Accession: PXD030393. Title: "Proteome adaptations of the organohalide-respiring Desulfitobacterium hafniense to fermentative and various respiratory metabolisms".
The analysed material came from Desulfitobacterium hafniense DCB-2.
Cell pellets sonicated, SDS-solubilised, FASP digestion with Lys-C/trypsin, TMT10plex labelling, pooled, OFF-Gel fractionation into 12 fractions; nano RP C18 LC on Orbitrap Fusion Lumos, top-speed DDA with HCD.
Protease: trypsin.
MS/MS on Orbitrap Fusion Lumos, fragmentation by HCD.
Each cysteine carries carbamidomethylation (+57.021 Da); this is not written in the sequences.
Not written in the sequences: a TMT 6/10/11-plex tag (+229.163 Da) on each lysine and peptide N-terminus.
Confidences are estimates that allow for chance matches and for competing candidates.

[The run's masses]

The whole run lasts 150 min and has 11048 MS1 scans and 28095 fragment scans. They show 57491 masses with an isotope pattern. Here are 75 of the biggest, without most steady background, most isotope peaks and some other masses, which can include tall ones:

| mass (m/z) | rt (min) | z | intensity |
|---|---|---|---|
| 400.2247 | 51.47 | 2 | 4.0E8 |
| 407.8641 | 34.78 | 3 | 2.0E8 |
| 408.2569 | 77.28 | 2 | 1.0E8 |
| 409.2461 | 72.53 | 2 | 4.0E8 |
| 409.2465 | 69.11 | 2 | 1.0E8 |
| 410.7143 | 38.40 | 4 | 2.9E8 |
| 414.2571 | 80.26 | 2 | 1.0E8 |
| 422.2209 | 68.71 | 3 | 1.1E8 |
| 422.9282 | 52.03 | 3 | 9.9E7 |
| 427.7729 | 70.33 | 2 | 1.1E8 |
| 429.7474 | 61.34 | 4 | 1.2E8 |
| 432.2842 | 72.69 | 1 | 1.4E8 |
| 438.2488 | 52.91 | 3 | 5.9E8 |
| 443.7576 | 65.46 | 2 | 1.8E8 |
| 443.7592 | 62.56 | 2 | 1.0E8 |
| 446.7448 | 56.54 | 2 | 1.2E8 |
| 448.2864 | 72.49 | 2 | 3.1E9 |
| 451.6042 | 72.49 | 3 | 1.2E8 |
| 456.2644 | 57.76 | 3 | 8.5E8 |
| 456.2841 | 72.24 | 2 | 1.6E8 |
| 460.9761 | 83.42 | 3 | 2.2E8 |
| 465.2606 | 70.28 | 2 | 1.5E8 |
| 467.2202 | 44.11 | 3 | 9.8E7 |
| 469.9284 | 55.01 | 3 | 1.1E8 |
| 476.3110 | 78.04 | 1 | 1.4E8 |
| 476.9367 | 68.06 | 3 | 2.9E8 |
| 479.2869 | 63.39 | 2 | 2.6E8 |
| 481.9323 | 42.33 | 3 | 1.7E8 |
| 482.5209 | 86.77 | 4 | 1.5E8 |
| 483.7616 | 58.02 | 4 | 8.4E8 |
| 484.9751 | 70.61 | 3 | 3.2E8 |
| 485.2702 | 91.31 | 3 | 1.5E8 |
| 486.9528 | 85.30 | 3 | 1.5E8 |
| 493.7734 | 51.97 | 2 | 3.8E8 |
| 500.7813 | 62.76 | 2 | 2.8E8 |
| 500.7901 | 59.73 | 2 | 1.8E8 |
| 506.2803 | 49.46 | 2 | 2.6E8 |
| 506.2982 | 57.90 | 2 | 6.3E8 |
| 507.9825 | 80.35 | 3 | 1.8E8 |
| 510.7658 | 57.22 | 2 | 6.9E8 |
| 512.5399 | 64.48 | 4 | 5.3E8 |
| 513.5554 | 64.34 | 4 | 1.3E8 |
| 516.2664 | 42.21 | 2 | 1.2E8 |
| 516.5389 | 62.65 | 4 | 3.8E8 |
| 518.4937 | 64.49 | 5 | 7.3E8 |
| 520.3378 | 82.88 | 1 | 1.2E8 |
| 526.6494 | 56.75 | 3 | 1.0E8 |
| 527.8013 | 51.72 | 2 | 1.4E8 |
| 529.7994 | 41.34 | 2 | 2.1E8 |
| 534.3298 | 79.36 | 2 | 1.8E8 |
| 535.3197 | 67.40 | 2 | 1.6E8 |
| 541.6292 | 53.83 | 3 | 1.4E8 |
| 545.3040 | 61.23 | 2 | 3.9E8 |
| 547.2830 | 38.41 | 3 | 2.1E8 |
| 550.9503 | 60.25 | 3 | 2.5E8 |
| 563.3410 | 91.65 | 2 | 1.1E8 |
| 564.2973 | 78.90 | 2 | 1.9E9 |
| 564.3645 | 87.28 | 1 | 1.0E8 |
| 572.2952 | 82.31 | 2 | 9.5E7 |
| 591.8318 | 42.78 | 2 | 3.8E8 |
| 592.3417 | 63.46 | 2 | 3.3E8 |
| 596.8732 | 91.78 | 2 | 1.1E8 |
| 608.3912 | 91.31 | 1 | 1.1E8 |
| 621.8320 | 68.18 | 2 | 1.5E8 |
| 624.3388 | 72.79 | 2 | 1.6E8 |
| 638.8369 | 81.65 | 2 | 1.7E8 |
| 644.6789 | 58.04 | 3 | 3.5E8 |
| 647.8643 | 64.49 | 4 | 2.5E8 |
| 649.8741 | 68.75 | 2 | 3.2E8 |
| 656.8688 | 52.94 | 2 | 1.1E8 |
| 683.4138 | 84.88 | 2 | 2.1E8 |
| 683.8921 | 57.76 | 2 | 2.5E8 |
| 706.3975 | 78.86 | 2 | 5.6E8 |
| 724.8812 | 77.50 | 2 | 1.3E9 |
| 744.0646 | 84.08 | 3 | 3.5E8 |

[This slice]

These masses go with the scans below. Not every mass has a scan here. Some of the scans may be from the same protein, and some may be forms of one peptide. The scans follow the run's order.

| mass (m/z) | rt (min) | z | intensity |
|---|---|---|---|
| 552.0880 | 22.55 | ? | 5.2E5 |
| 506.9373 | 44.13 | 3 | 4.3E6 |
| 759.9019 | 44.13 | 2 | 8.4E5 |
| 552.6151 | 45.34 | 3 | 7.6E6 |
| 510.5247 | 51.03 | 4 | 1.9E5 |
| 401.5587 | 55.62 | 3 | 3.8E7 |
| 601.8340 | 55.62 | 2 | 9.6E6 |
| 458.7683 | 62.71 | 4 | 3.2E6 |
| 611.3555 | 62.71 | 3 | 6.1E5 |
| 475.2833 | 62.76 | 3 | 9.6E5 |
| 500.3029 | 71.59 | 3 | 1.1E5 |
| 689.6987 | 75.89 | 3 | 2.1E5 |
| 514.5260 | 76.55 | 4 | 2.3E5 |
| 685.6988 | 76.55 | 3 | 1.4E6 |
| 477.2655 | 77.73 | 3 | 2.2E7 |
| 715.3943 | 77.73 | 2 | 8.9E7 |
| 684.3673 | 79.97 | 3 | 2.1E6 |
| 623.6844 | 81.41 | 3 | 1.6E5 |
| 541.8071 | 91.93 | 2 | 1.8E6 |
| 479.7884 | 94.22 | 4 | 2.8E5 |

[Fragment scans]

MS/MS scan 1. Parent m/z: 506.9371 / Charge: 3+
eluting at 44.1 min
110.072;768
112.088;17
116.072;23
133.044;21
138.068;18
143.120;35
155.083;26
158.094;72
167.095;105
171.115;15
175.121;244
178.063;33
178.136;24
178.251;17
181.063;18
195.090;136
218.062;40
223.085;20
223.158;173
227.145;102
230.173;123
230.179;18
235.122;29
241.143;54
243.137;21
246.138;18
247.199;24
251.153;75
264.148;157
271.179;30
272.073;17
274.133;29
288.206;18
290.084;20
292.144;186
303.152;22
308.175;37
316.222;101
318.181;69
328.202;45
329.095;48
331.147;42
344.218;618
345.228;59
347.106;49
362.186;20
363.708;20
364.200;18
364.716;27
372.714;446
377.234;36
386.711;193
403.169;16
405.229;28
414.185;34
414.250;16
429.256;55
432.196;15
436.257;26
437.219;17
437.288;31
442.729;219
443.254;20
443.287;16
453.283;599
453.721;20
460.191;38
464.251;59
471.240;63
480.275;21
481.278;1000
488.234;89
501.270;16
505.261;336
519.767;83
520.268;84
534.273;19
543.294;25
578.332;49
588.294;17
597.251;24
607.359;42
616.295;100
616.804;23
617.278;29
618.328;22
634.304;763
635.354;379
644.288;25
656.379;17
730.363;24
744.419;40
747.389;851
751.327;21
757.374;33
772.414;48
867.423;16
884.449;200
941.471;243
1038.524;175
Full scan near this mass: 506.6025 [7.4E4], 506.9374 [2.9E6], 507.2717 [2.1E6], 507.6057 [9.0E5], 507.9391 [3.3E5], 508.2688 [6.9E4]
Annotation: 175.12 = y1 +R; 288.21 = y2 +I; 345.23 = y3 +G; 505.26 = y4 +C; 634.30 = y5 +E; 747.39 = y6 +I; 884.45 = y7 +H; 442.73 = y7 2+; 941.47 = y8 +G; 471.24 = y8 2+; 1038.52 = y9 +P; 519.77 = y9 2+; 588.29 = y10 2+ +H; 344.22 = b1 +N; 481.28 = b2 +H; 241.14 = b2 2+; 578.33 = b3 +P; 635.35 = b4 +G; 318.18 = b4 2+; 772.41 = b5 +H; 386.71 = b5 2+; 443.25 = b6 2+ +I; 158.09 = y1-NH3; 271.18 = y2-NH3; 328.20 = y3-NH3; 488.23 = y4-NH3; 617.28 = y5-NH3; 730.36 = y6-NH3; 867.42 = y7-NH3; 464.25 = b2-NH3; 618.33 = b4-NH3; 316.22 = a1; 453.28 = a2; 607.36 = a4; 744.42 = a5; 143.12 = internal GI-CO; 155.08 = internal PG; 167.10 = internal GH-CO; 171.12 = internal GI; 195.09 = internal GH; 218.06 = internal CG; 223.16 = internal HI-CO; 235.12 = internal HP; 243.14 = internal IE; 251.15 = internal HI; 272.07 = internal EC-H2O; 290.08 = internal EC; 292.14 = internal HPG; 308.18 = internal GHI; 329.10 = internal ECG-H2O; 331.15 = internal CGI; 347.11 = internal ECG; 403.17 = internal IEC; 405.23 = internal PGHI; 437.22 = internal GHIE; 460.19 = internal IECG; 534.27 = internal PGHIE; 110.07 = imm H; 112.09 = imm R-NH3; 133.04 = imm C(cam); 230.17 = cleaved tag; 520.27 = y9 2+ M+1
Suggested sequence: NHPGHIECGIR
P(correct): 99%

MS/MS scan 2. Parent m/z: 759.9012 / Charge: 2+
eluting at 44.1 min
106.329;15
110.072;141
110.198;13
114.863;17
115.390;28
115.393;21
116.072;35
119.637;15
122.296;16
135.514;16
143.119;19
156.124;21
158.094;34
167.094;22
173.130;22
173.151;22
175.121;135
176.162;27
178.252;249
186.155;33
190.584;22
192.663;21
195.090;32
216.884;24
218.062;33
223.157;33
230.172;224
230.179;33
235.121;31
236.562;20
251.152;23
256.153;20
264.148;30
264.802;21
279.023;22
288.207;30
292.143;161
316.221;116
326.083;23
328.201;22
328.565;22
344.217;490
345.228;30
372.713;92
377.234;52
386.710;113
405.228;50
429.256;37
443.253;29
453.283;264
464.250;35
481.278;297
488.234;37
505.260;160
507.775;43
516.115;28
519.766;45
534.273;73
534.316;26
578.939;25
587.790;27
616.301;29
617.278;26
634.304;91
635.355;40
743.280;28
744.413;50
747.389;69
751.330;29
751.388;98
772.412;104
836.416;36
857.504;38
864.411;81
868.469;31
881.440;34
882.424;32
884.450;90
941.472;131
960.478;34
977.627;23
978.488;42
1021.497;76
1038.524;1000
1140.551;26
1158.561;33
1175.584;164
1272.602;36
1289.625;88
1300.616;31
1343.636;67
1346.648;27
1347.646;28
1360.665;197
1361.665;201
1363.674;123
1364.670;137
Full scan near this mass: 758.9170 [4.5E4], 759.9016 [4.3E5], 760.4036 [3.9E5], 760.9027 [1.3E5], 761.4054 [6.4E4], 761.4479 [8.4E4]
The same neutral mass as scan 1, in a different charge state and at about the same time. Shared peaks include that scan's y3, y4, y5, y6, y7, y8, y9 and y9 2+.
Annotation: 175.12 = y1 +R; 288.21 = y2 +I; 345.23 = y3 +G; 505.26 = y4 +C; 634.30 = y5 +E; 747.39 = y6 +I; 884.45 = y7 +H; 941.47 = y8 +G; 1038.52 = y9 +P; 519.77 = y9 2+; 1175.58 = y10 +H; 344.22 = b1 +N; 481.28 = b2 +H; 635.36 = b4 +PG; 772.41 = b5 +H; 386.71 = b5 2+; 443.25 = b6 2+ +I; 507.78 = b7 2+ +E; 587.79 = b8 2+ +C; 616.30 = b9 2+ +G; 158.09 = y1-NH3; 328.20 = y3-NH3; 488.23 = y4-NH3; 617.28 = y5-NH3; 1021.50 = y9-NH3; 1158.56 = y10-NH3; 464.25 = b2-NH3; 868.47 = b6-NH3; 316.22 = a1; 453.28 = a2; 744.41 = a5; 751.39 = p-NH3 2+; 167.09 = internal GH-CO; 195.09 = internal GH; 218.06 = internal CG; 223.16 = internal HI-CO; 235.12 = internal HP; 251.15 = internal HI; 292.14 = internal HPG; 405.23 = internal PGHI; 534.27 = internal PGHIE; 110.07 = imm H; 230.17 = cleaved tag
Suggested sequence: NHPGHIECGIR
P(correct): 99%

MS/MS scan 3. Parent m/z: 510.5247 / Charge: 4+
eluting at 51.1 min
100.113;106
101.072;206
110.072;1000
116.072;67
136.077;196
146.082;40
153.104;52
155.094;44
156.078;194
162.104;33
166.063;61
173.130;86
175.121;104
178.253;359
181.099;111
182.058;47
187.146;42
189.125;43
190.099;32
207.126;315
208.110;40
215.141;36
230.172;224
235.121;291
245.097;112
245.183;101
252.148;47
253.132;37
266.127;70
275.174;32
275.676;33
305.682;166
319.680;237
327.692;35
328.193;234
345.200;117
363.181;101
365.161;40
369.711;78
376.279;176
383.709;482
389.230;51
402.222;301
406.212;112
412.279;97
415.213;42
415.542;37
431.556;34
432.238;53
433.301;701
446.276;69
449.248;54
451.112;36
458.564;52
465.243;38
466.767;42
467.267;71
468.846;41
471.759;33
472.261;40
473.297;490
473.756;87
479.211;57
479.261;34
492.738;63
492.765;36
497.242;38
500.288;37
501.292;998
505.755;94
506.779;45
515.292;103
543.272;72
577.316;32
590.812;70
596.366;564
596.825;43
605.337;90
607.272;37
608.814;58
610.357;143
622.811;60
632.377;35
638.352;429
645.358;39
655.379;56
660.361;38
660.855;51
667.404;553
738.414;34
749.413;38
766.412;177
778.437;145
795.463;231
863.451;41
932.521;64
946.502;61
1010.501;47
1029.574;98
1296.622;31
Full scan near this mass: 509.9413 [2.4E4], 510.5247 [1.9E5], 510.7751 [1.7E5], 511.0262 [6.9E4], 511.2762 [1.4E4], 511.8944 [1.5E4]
Annotation: 376.28 = y1 +K; 433.30 = y2 +G; 596.37 = y3 +Y; 667.40 = y4 +A; 795.46 = y5 +Q; 932.52 = y6 +H; 466.77 = y6 2+; 1029.57 = y7 +P; 515.29 = y7 2+; 345.20 = b1 +D; 402.22 = b2 +G; 501.29 = b3 +V; 638.35 = b4 +H; 319.68 = b4 2+; 766.41 = b5 +Q; 383.71 = b5 2+; 432.24 = b6 2+ +P; 1010.50 = b7 +M[Oxidation]; 505.76 = b7 2+; 622.81 = b9 2+ +PH; 415.54 = b9 3+; 778.44 = y5-NH3; 506.78 = y7-NH3 2+; 946.50 = b7-CH4SO; 497.24 = b7-NH3 2+; 473.30 = a3; 610.36 = a4; 738.41 = a5; 207.13 = internal PH-CO; 235.12 = internal PH; 245.10 = internal PM[Oxidation]; 266.13 = internal HQ; 363.18 = internal HQP; 479.21 = internal PM[Oxidation]PH; 607.27 = internal PM[Oxidation]PHQ; 101.07 = imm Q; 110.07 = imm H; 136.08 = imm Y; 230.17 = cleaved tag
Suggested sequence: DGVHQPM[Oxidation]PHQAYGK
P(correct): 99%

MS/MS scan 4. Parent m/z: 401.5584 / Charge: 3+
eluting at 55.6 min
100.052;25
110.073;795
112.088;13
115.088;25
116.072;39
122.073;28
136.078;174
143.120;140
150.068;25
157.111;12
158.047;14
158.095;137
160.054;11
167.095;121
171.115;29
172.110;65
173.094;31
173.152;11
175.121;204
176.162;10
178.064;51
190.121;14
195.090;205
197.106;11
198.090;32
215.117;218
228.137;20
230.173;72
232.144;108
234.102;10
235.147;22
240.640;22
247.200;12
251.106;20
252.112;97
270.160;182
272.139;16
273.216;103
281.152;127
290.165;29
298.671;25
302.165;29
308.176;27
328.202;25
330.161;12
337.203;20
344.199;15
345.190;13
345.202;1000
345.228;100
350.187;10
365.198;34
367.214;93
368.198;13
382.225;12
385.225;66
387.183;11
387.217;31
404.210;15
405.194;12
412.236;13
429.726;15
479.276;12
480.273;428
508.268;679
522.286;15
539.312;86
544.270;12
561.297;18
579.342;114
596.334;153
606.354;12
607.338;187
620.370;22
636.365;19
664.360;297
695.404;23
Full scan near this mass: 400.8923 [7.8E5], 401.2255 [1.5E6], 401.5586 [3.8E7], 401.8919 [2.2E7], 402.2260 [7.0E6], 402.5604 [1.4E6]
Annotation: 175.12 = y1 +R; 232.14 = y2 +G; 345.23 = y3 +I; 539.31 = y5 +HG; 270.16 = y5 2+; 596.33 = y6 +G; 298.67 = y6 2+; 695.40 = y7 +V; 345.20 = b1 +D; 508.27 = b2 +Y; 607.34 = b3 +V; 664.36 = b4 +G; 429.73 = b6 2+ +HG; 157.11 = y1-H2O; 158.10 = y1-NH3; 215.12 = y2-NH3; 328.20 = y3-NH3; 385.23 = y4-NH3; 522.29 = y5-NH3; 480.27 = a2; 579.34 = a3; 636.37 = a4; 143.12 = internal GI-CO; 167.10 = internal GH-CO; 171.12 = internal GI; 195.09 = internal GH; 228.14 = internal GIG; 252.11 = internal GHG; 308.18 = internal HGI; 365.20 = internal GHGI; 110.07 = imm H; 112.09 = imm R-NH3; 136.08 = imm Y; 230.17 = cleaved tag
Suggested sequence: DYVGHGIGR
P(correct): 99%

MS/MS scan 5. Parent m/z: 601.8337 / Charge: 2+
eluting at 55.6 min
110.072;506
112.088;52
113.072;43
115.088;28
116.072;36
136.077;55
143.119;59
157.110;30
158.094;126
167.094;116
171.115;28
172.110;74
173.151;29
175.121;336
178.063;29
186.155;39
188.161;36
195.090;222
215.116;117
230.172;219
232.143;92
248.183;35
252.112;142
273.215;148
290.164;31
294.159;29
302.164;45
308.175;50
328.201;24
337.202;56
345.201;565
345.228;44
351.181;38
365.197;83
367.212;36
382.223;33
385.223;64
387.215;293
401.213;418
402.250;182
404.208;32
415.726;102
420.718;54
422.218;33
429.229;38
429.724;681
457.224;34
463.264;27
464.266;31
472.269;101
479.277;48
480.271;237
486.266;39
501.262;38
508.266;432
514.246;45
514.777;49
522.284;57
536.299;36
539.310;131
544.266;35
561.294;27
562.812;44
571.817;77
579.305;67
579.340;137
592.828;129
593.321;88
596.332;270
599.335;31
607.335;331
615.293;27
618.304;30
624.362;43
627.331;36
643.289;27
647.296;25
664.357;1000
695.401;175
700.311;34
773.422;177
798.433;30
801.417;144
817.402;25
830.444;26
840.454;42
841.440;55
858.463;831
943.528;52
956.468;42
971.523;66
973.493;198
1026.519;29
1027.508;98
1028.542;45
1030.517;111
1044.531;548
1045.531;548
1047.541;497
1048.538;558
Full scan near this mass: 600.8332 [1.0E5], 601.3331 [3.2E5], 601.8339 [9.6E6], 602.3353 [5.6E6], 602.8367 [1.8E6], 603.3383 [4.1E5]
Same neutral mass as scan 4, in a different charge state and at about the same time. Recurring here: scan 4's b4, b6 2+, y1, y2, y3, y5, y6 and y7.
Annotation: 175.12 = y1 +R; 232.14 = y2 +G; 345.23 = y3 +I; 402.25 = y4 +G; 539.31 = y5 +H; 596.33 = y6 +G; 695.40 = y7 +V; 858.46 = y8 +Y; 345.20 = b1 +D; 508.27 = b2 +Y; 607.34 = b3 +V; 664.36 = b4 +G; 801.42 = b5 +H; 401.21 = b5 2+; 429.72 = b6 2+ +G; 971.52 = b7 +I; 486.27 = b7 2+; 1028.54 = b8 +G; 514.78 = b8 2+; 157.11 = y1-H2O; 158.09 = y1-NH3; 215.12 = y2-NH3; 328.20 = y3-NH3; 385.22 = y4-NH3; 522.28 = y5-NH3; 579.31 = y6-NH3; 841.44 = y8-NH3; 420.72 = b6-H2O 2+; 480.27 = a2; 579.34 = a3; 773.42 = a5; 943.53 = a7; 592.83 = p-H2O 2+; 593.32 = p-NH3 2+; 143.12 = internal GI-CO; 167.09 = internal GH-CO; 171.12 = internal GI; 195.09 = internal GH; 252.11 = internal GHG; 294.16 = internal VGH; 308.18 = internal HGI; 351.18 = internal VGHG; 365.20 = internal GHGI; 457.22 = internal YVGH; 110.07 = imm H; 112.09 = imm R-NH3; 136.08 = imm Y; 230.17 = cleaved tag
Suggested sequence: DYVGHGIGR
P(correct): 99%

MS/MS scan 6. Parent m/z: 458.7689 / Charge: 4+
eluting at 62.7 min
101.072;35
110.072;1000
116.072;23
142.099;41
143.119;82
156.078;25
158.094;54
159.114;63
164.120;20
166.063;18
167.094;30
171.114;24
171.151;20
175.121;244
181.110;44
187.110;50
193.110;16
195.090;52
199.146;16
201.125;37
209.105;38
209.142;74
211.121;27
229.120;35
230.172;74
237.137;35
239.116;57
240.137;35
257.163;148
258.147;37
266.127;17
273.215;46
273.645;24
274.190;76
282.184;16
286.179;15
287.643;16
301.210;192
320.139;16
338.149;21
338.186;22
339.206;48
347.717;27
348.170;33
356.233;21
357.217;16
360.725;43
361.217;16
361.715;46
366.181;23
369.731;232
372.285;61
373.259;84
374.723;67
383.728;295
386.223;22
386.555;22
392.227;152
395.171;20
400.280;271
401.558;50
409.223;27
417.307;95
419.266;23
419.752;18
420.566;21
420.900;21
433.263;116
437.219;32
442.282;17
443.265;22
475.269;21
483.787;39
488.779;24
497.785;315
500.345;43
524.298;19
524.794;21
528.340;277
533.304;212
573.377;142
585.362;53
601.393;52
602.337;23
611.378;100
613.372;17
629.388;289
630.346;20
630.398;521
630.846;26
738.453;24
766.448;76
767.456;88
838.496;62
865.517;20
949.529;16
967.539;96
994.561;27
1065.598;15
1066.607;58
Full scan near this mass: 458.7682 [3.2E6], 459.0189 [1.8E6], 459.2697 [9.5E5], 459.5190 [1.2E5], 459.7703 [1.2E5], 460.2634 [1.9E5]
Annotation: 175.12 = y1 +R; 274.19 = y2 +V; 373.26 = y3 +V; 573.38 = y5 +LS; 630.40 = y6 +G; 767.46 = y7 +H; 838.50 = y8 +A; 419.75 = y8 2+; 967.54 = y9 +E; 1066.61 = y10 +V; 602.34 = y11 2+ +H; 301.21 = b1 +A; 400.28 = b2 +V; 528.34 = b3 +Q; 629.39 = b4 +T; 766.45 = b5 +H; 383.73 = b5 2+; 865.52 = b6 +V; 433.26 = b6 2+; 994.56 = b7 +E; 497.79 = b7 2+; 1065.60 = b8 +A; 533.30 = b8 2+; 401.56 = b9 3+ +H; 630.35 = b10 2+ +G; 420.57 = b10 3+; 158.09 = y1-NH3; 257.16 = y2-NH3; 356.23 = y3-NH3; 442.28 = y4-H2O; 443.27 = y4-NH3; 613.37 = y6-NH3; 949.53 = y9-H2O; 475.27 = y9-H2O 2+; 611.38 = b4-H2O; 374.72 = b5-H2O 2+; 488.78 = b7-H2O 2+; 524.30 = b8-H2O 2+; 524.79 = b8-NH3 2+; 273.22 = a1; 372.29 = a2; 500.35 = a3; 601.39 = a4; 738.45 = a5; 143.12 = internal GL-CO; 159.11 = internal SV-CO; 167.09 = internal HG-CO; 171.11 = internal GL; 171.15 = internal VV-CO; 181.11 = internal AH-CO; 187.11 = internal SV; 195.09 = internal HG; 199.15 = internal VV; 201.13 = internal LS; 209.11 = internal AH; 209.14 = internal HV-CO; 211.12 = internal TH-CO; 229.12 = internal VE; 237.14 = internal HV; 239.12 = internal TH; 240.14 = internal GLS-H2O; 258.15 = internal GLS; 266.13 = internal AHG; 286.18 = internal SVV; 320.14 = internal EAH-H2O; 338.15 = internal EAH; 338.19 = internal THV; 348.17 = internal HVE-H2O; 357.22 = internal GLSV; 366.18 = internal HVE; 395.17 = internal EAHG; 437.22 = internal HVEA; 101.07 = imm Q; 110.07 = imm H; 230.17 = cleaved tag; 420.90 = b10 3+ M+1; 630.85 = b10 2+ M+1
Suggested sequence: AVQTHVEAHGLSVVR
P(correct): 99%

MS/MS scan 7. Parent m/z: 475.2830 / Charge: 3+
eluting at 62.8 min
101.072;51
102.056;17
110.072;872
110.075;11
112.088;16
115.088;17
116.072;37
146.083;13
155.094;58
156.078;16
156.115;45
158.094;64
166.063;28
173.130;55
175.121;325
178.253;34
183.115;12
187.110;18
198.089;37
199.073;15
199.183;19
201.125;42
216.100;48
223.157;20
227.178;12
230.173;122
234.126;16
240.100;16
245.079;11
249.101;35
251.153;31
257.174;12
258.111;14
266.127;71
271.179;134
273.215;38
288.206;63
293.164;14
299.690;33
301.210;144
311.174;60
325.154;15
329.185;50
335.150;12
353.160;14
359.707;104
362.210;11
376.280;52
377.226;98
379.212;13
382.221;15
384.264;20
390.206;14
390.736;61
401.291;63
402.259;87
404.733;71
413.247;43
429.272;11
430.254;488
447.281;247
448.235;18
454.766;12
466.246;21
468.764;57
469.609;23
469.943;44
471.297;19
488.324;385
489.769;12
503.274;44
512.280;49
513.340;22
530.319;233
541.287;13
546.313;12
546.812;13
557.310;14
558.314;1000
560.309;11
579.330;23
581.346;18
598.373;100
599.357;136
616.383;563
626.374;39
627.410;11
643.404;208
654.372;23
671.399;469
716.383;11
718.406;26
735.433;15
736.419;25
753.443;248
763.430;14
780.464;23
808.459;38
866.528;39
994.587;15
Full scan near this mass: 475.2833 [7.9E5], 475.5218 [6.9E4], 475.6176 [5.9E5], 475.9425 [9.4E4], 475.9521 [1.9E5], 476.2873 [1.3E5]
Annotation: 175.12 = y1 +R; 288.21 = y2 +I; 401.29 = y3 +I; 488.32 = y4 +S; 616.38 = y5 +Q; 753.44 = y6 +H; 377.23 = y6 2+; 866.53 = y7 +L; 994.59 = y8 +Q; 301.21 = b1 +A; 430.25 = b2 +E; 558.31 = b3 +Q; 671.40 = b4 +L; 808.46 = b5 +H; 404.73 = b5 2+; 468.76 = b6 2+ +Q; 512.28 = b7 2+ +S; 158.09 = y1-NH3; 271.18 = y2-NH3; 384.26 = y3-NH3; 471.30 = y4-NH3; 598.37 = y5-H2O; 599.36 = y5-NH3; 299.69 = y5-H2O 2+; 735.43 = y6-H2O; 736.42 = y6-NH3; 541.29 = b3-NH3; 654.37 = b4-NH3; 503.27 = b7-H2O 2+; 560.31 = b8-NH3 2+; 273.22 = a1; 402.26 = a2; 530.32 = a3; 643.40 = a4; 780.46 = a5; 469.61 = p-NH3 3+; 173.13 = internal SI-CO; 183.12 = internal SI-H2O; 198.09 = internal QS-H2O; 199.18 = internal II-CO; 201.13 = internal SI; 216.10 = internal QS; 223.16 = internal LH-CO; 227.18 = internal II; 240.10 = internal EQ-H2O; 251.15 = internal LH; 258.11 = internal EQ; 266.13 = internal HQ; 311.17 = internal QSI-H2O; 329.19 = internal QSI; 335.15 = internal HQS-H2O; 353.16 = internal HQS; 379.21 = internal QLH; 466.25 = internal LHQS; 101.07 = imm Q; 102.06 = imm E; 110.07 = imm H; 112.09 = imm R-NH3; 230.17 = cleaved tag
Suggested sequence: AEQLHQSIIR
P(correct): 99%

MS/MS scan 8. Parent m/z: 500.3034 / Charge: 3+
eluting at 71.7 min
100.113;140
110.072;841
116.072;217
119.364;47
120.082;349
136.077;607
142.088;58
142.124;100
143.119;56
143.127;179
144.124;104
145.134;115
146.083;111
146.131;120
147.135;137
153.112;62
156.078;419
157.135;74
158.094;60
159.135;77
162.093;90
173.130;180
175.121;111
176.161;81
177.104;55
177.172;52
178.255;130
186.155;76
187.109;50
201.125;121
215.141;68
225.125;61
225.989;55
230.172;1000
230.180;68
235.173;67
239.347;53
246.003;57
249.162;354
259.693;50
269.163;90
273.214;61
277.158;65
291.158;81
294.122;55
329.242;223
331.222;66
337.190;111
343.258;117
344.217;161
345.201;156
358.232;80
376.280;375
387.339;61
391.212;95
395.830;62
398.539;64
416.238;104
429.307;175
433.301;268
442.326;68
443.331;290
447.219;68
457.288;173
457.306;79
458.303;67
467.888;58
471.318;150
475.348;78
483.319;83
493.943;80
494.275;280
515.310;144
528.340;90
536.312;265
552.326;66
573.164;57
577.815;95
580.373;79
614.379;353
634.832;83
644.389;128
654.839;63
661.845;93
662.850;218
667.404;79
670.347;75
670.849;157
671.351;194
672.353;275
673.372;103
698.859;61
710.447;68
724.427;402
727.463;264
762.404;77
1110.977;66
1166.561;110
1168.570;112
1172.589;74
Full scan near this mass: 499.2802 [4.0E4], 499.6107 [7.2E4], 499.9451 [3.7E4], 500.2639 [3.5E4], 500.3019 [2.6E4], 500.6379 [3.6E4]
Annotation: 376.28 = y1 +K; 536.31 = y2 +C; 673.37 = y3 +H; 337.19 = y3 2+; 345.20 = b1 +D; 416.24 = b2 +A; 515.31 = b3 +V; 614.38 = b4 +V; 727.46 = b5 +L; 110.07 = imm H; 230.17 = cleaved tag
Suggested sequence: DAVVLVHCK
P(correct): 99%

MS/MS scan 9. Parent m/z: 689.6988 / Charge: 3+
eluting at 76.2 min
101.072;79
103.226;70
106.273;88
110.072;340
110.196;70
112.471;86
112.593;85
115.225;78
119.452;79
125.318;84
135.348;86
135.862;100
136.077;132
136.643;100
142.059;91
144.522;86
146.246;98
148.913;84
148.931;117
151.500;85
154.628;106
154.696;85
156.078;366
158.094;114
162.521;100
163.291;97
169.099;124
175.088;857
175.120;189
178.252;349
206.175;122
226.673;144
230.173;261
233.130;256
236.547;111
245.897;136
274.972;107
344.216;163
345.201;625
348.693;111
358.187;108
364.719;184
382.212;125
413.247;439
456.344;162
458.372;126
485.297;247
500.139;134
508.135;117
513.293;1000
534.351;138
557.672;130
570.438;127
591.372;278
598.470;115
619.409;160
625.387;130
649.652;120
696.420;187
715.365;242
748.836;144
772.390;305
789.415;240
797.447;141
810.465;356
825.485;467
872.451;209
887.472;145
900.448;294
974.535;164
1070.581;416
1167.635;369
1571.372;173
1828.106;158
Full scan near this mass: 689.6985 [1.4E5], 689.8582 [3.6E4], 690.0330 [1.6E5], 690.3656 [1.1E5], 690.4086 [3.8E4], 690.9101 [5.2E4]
Annotation: 175.12 = y1 +R; 625.39 = y5; 696.42 = y6 +A; 810.47 = y7 +N; 1070.58 = y9 +PY; 1167.64 = y10 +P; 345.20 = b1 +D; 513.29 = b3 +PA; 715.37 = b4 +W[Oxidation]; 772.39 = b5 +G; 900.45 = b6 +Q; 158.09 = y1-NH3; 485.30 = a3; 872.45 = a6; 101.07 = imm Q; 110.07 = imm H; 136.08 = imm Y; 230.17 = cleaved tag
Suggested sequence: DPAW[Oxidation]GQPPYNAHTVLR
P(correct): 75%

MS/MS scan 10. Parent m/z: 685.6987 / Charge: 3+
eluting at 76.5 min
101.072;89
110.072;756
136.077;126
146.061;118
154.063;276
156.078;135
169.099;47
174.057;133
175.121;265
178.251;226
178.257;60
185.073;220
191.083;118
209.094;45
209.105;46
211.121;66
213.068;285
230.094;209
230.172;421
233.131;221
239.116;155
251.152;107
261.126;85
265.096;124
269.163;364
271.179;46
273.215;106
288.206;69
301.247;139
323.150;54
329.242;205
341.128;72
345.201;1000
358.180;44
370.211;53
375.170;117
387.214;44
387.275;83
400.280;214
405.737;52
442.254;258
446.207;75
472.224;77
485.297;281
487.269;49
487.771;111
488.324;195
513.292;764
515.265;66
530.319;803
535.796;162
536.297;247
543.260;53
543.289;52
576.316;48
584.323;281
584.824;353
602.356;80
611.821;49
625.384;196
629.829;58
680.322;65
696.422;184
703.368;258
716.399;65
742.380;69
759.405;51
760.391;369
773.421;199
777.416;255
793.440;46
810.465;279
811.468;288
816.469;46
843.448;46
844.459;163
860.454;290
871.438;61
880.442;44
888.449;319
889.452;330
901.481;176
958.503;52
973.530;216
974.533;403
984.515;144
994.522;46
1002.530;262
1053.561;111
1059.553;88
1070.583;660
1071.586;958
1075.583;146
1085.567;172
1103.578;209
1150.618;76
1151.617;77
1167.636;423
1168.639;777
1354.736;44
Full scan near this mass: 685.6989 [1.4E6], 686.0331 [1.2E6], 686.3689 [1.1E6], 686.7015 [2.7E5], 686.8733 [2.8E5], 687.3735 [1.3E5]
Annotation: 175.12 = y1 +R; 288.21 = y2 +L; 387.28 = y3 +V; 488.32 = y4 +T; 625.38 = y5 +H; 696.42 = y6 +A; 810.47 = y7 +N; 405.74 = y7 2+; 973.53 = y8 +Y; 487.27 = y8 2+; 1070.58 = y9 +P; 535.80 = y9 2+; 1167.64 = y10 +P; 584.32 = y10 2+; 345.20 = b1 +D; 442.25 = b2 +P; 513.29 = b3 +A; 703.37 = b4 +W[Trp->Kynurenin]; 760.39 = b5 +G; 888.45 = b6 +Q; 271.18 = y2-NH3; 793.44 = y7-NH3; 1053.56 = y9-NH3; 1150.62 = y10-NH3; 742.38 = b5-H2O; 485.30 = a3; 860.45 = a6; 323.15 = internal NAH; 358.18 = internal PPY; 375.17 = internal PYN; 446.21 = internal PYNA; 472.22 = internal PPYN; 543.26 = internal PPYNA; 680.32 = internal PPYNAH; 101.07 = imm Q; 110.07 = imm H; 136.08 = imm Y; 230.17 = cleaved tag; 584.82 = y10 2+ M+1; 811.47 = y7 M+1; 889.45 = b6 M+1; 1151.62 = y10-NH3 M+1
Suggested sequence: DPAW[Trp->Kynurenin]GQPPYNAHTVLR
P(correct): 90%

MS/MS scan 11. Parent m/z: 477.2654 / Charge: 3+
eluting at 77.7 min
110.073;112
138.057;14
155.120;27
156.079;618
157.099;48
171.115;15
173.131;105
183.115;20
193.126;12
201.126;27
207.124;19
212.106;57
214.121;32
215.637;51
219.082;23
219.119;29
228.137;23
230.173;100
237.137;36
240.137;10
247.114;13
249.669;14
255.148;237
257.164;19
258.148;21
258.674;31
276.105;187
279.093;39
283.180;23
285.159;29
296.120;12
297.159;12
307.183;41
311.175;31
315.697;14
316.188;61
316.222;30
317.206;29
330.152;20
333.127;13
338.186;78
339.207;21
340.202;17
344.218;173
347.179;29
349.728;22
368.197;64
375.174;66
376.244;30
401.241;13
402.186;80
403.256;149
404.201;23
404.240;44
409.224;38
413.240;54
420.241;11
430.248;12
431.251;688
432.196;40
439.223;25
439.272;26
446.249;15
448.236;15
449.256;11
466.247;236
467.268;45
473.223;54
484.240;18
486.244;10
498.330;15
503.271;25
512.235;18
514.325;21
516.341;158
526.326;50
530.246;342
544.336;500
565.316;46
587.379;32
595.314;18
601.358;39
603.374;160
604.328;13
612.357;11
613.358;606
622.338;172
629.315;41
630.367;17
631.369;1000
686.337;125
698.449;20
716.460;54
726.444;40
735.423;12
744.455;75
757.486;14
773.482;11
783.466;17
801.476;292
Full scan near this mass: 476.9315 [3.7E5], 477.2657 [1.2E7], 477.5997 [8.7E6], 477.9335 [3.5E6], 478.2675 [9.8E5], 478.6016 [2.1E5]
Annotation: 156.08 = y1 +H; 255.15 = y2 +V; 402.19 = y3 +M[Oxidation]; 473.22 = y4 +A; 530.25 = y5 +G; 629.32 = y6 +V; 686.34 = y7 +G; 344.22 = b1 +N; 431.25 = b2 +S; 544.34 = b3 +L; 631.37 = b4 +S; 744.46 = b5 +I; 801.48 = b6 +G; 237.14 = y2-H2O; 338.19 = y3-CH4SO; 409.22 = y4-CH4SO; 466.25 = y5-CH4SO; 565.32 = y6-CH4SO; 622.34 = y7-CH4SO; 735.42 = y8-CH4SO; 413.24 = b2-H2O; 526.33 = b3-H2O; 613.36 = b4-H2O; 726.44 = b5-H2O; 783.47 = b6-H2O; 316.22 = a1; 403.26 = a2; 516.34 = a3; 603.37 = a4; 716.46 = a5; 773.48 = a6; 157.10 = internal GV; 171.12 = internal IG; 173.13 = internal SL-CO; 183.12 = internal SL-H2O; 201.13 = internal SL; 214.12 = internal GVG; 219.08 = internal AM[Oxidation]; 219.12 = internal M[Oxidation]V-CO; 228.14 = internal VGA; 240.14 = internal SIG-H2O; 247.11 = internal M[Oxidation]V; 258.15 = internal SIG; 276.11 = internal GAM[Oxidation]; 285.16 = internal GVGA; 375.17 = internal VGAM[Oxidation]; 110.07 = imm H; 230.17 = cleaved tag
Suggested sequence: NSLSIGVGAM[Oxidation]VH
P(correct): 99%

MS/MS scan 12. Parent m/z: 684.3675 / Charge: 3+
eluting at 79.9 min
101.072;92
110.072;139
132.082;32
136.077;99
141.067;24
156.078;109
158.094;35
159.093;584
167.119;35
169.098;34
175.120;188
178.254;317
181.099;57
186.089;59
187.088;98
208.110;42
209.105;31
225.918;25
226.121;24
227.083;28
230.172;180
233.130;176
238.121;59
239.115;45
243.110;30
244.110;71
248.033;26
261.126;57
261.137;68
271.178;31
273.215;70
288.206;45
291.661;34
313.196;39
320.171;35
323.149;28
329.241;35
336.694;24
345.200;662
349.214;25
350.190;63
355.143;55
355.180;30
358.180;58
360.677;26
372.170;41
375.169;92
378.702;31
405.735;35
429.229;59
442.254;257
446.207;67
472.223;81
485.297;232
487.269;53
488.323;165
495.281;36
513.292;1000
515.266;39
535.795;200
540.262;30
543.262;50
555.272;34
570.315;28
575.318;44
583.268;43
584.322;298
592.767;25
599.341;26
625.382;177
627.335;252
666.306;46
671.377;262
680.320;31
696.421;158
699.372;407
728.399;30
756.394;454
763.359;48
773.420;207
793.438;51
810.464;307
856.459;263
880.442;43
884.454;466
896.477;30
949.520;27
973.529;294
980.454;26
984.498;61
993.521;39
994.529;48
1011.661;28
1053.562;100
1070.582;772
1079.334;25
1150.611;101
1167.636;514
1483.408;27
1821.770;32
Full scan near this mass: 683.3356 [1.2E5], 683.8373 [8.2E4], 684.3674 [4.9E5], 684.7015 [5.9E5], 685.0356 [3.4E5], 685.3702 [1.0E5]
Relative to scan 10, the neutral mass is about 3.99 Da lighter. Recurring here: scan 10's y7, y7 2+, y8, y8 2+, y9, y9 2+, y10 and y10 2+. Moved by the same mass: scan 10's b4 to 699.37, b5 to 756.39, b6 to 884.45.
Annotation: 175.12 = y1 +R; 288.21 = y2 +L; 488.32 = y4 +TV; 625.38 = y5 +H; 313.20 = y5 2+; 696.42 = y6 +A; 810.46 = y7 +N; 405.74 = y7 2+; 973.53 = y8 +Y; 487.27 = y8 2+; 1070.58 = y9 +P; 535.80 = y9 2+; 1167.64 = y10 +P; 584.32 = y10 2+; 345.20 = b1 +D; 442.25 = b2 +P; 513.29 = b3 +A; 699.37 = b4 +W; 756.39 = b5 +G; 884.45 = b6 +Q; 158.09 = y1-NH3; 271.18 = y2-NH3; 793.44 = y7-NH3; 1053.56 = y9-NH3; 1150.61 = y10-NH3; 575.32 = y10-H2O 2+; 495.28 = b3-H2O; 485.30 = a3; 671.38 = a4; 728.40 = a5; 856.46 = a6; 169.10 = internal PA; 186.09 = internal GQ; 209.11 = internal AH; 226.12 = internal QP; 233.13 = internal PY-CO; 239.12 = internal HT; 244.11 = internal WG; 261.13 = internal PY; 323.15 = internal NAH; 355.18 = internal PAW; 358.18 = internal PPY; 372.17 = internal WGQ; 375.17 = internal PYN; 446.21 = internal PYNA; 472.22 = internal PPYN; 540.26 = internal PAWGQ; 543.26 = internal PPYNA; 583.27 = internal PYNAH; 680.32 = internal PPYNAH; 101.07 = imm Q; 110.07 = imm H; 136.08 = imm Y; 159.09 = imm W; 230.17 = cleaved tag
Suggested sequence: DPAWGQPPYNAHTVLR
P(correct): 99%

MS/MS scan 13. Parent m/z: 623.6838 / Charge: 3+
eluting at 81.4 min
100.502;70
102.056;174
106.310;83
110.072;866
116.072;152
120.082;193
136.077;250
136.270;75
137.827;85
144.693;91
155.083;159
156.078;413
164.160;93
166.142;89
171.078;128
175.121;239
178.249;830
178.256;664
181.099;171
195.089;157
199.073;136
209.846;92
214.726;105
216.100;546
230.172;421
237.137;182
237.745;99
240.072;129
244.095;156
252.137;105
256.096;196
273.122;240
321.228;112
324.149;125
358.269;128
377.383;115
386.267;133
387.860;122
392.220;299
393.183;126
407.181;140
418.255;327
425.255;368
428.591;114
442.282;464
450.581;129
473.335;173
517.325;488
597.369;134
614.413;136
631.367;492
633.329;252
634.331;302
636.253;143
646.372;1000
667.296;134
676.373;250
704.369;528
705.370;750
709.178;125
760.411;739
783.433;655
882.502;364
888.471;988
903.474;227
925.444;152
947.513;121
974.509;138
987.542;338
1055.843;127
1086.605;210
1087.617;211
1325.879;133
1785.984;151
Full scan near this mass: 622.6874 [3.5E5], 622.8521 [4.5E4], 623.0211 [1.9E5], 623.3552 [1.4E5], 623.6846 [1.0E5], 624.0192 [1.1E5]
Annotation: 175.12 = y1 +R; 442.28 = y4 +PGL; 646.37 = y6 +GF; 783.43 = y7 +H; 392.22 = y7 2+; 882.50 = y8 +V; 418.26 = b2 +TS; 517.33 = b3 +V; 631.37 = b4 +N; 760.41 = b5 +E; 888.47 = b6 +Q; 987.54 = b7 +V; 1086.61 = b8 +V; 425.26 = y4-NH3; 155.08 = internal PG; 195.09 = internal HG; 216.10 = internal NE-CO; 237.14 = internal VH; 244.10 = internal NE; 102.06 = imm E; 110.07 = imm H; 120.08 = imm F; 230.17 = cleaved tag; 1087.62 = b8 M+1
Suggested sequence: TSVNEQVVHGFPGLR
P(correct): 99%

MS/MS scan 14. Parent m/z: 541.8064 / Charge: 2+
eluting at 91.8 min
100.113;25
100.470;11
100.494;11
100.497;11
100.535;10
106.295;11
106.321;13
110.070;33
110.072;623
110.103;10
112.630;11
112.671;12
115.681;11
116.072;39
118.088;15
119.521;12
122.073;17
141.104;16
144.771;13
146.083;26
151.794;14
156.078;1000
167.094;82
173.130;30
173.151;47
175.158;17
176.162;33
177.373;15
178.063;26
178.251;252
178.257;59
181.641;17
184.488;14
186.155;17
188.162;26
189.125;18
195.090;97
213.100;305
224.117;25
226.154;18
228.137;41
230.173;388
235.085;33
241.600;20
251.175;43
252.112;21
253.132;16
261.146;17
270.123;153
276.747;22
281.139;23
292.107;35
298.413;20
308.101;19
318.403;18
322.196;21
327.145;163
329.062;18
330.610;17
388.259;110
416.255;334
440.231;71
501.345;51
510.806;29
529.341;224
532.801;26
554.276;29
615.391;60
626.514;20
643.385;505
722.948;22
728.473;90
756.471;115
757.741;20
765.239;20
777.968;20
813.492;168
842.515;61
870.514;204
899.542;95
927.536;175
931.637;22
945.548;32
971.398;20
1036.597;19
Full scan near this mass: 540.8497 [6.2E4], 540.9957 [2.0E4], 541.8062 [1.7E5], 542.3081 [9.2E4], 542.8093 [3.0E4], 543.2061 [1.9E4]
Annotation: 156.08 = y1 +H; 213.10 = y2 +G; 270.12 = y3 +G; 327.15 = y4 +G; 440.23 = y5 +L; 554.28 = y6 +N; 416.26 = b1 +W; 529.34 = b2 +L; 643.39 = b3 +N; 756.47 = b4 +L; 813.49 = b5 +G; 870.51 = b6 +G; 927.54 = b7 +G; 195.09 = y2-H2O; 252.11 = y3-H2O; 388.26 = a1; 501.35 = a2; 615.39 = a3; 728.47 = a4; 842.52 = a6; 899.54 = a7; 532.80 = p-H2O 2+; 228.14 = internal LN; 110.07 = imm H; 230.17 = cleaved tag
Suggested sequence: WLNLGGGH
P(correct): 99%

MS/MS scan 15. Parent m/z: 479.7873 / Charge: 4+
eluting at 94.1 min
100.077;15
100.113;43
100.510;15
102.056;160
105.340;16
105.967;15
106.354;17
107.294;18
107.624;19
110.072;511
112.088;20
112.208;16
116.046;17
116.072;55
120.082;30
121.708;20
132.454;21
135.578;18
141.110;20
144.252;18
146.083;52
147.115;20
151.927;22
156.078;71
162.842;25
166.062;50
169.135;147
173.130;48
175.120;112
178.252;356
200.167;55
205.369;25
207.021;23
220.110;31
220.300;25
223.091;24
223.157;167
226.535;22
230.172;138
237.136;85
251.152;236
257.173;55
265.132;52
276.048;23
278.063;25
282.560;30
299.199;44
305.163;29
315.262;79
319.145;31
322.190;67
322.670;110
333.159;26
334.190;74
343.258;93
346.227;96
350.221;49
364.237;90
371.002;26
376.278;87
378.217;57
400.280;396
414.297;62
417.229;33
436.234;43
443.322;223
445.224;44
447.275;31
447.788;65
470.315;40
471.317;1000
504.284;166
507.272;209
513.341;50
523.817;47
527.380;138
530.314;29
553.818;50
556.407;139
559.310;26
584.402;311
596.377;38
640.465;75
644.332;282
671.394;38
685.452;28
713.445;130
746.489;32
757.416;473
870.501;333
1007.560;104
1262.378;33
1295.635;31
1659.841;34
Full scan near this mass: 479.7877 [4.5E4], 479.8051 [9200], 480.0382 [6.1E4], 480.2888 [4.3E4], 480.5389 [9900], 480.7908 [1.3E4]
Annotation: 175.12 = y1 +R; 322.19 = y2 +F; 436.23 = y3 +N; 507.27 = y4 +A; 644.33 = y5 +H; 322.67 = y5 2+; 757.42 = y6 +L; 870.50 = y7 +L; 1007.56 = y8 +H; 504.28 = y8 2+; 553.82 = y9 2+ +V; 343.26 = b1 +I; 400.28 = b2 +G; 471.32 = b3 +A; 584.40 = b4 +L; 713.45 = b5 +E; 523.82 = b8 2+ +PVH; 305.16 = y2-NH3; 315.26 = a1; 443.32 = a3; 556.41 = a4; 685.45 = a5; 223.16 = internal HL-CO; 237.14 = internal VH; 251.15 = internal HL; 333.16 = internal ANF; 334.19 = internal PVH; 350.22 = internal VHL; 364.24 = internal HLL; 447.28 = internal PVHL; 102.06 = imm E; 110.07 = imm H; 112.09 = imm R-NH3; 120.08 = imm F; 230.17 = cleaved tag
Suggested sequence: IGALEPVHLLHANFR
P(correct): 99%

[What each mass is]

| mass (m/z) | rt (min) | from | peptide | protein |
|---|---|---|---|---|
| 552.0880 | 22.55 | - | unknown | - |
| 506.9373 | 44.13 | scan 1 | NHPGHIECGIR | Carboxynorspermidine decarboxylase (B8FP81) |
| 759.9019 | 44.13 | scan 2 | NHPGHIECGIR | Carboxynorspermidine decarboxylase (B8FP81) |
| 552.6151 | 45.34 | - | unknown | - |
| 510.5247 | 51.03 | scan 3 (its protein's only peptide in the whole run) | DGVHQPM[Oxidation]PHQAYGK | Prokaryotic membrane lipoprotein lipid attachment site profile (B8G1F8) (rests on one peptide) |
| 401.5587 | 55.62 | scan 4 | DYVGHGIGR | map |
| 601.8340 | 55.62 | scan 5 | DYVGHGIGR | map |
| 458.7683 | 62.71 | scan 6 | AVQTHVEAHGLSVVR | map |
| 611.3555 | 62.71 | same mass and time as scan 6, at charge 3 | AVQTHVEAHGLSVVR | map |
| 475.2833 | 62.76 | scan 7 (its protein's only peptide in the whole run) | AEQLHQSIIR | Uncharacterized protein (B8FP73) (rests on one peptide) |
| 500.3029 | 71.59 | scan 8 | DAVVLVHCK | Rhodanese domain protein (B8FP40) |
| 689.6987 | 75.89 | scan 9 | DPAW[Oxidation]GQPPYNAHTVLR (uncertain) | Electron-transferring-flavoprotein dehydrogenase (B8FX79), if the peptide is right |
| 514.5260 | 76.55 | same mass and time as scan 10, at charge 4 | DPAW[Trp->Kynurenin]GQPPYNAHTVLR | Electron-transferring-flavoprotein dehydrogenase (B8FX79) |
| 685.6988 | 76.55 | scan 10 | DPAW[Trp->Kynurenin]GQPPYNAHTVLR | Electron-transferring-flavoprotein dehydrogenase (B8FX79) |
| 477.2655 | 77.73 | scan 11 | NSLSIGVGAM[Oxidation]VH | Electron-transferring-flavoprotein dehydrogenase (B8FX79) |
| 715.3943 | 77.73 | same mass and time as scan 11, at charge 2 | NSLSIGVGAM[Oxidation]VH | Electron-transferring-flavoprotein dehydrogenase (B8FX79) |
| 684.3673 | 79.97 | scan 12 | DPAWGQPPYNAHTVLR | Electron-transferring-flavoprotein dehydrogenase (B8FX79) |
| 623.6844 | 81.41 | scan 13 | TSVNEQVVHGFPGLR | map |
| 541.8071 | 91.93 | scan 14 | WLNLGGGH | Carboxynorspermidine decarboxylase (B8FP81) |
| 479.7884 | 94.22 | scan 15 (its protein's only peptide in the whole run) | IGALEPVHLLHANFR | Rhamnan synthesis F (B8FVR3) (rests on one peptide) |

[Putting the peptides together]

- Scans 1, 2 and 14: 2 peptides of Carboxynorspermidine decarboxylase (Dhaf_1556, B8FP81). These scans cover residues 117-127 and 200-207 of its 376 residues.
- Scans 4, 5, 6 and 13: 3 peptides of Methionine aminopeptidase (map, B8G1Y8). These scans cover residues 69-83 and 149-172 of its 248 residues.
- Scans 10, 11 and 12: 2 peptides of Electron-transferring-flavoprotein dehydrogenase (Dhaf_2774, B8FX79). These scans cover residues 90-105 and 231-242 of its 430 residues. Scan 9 may belong here too.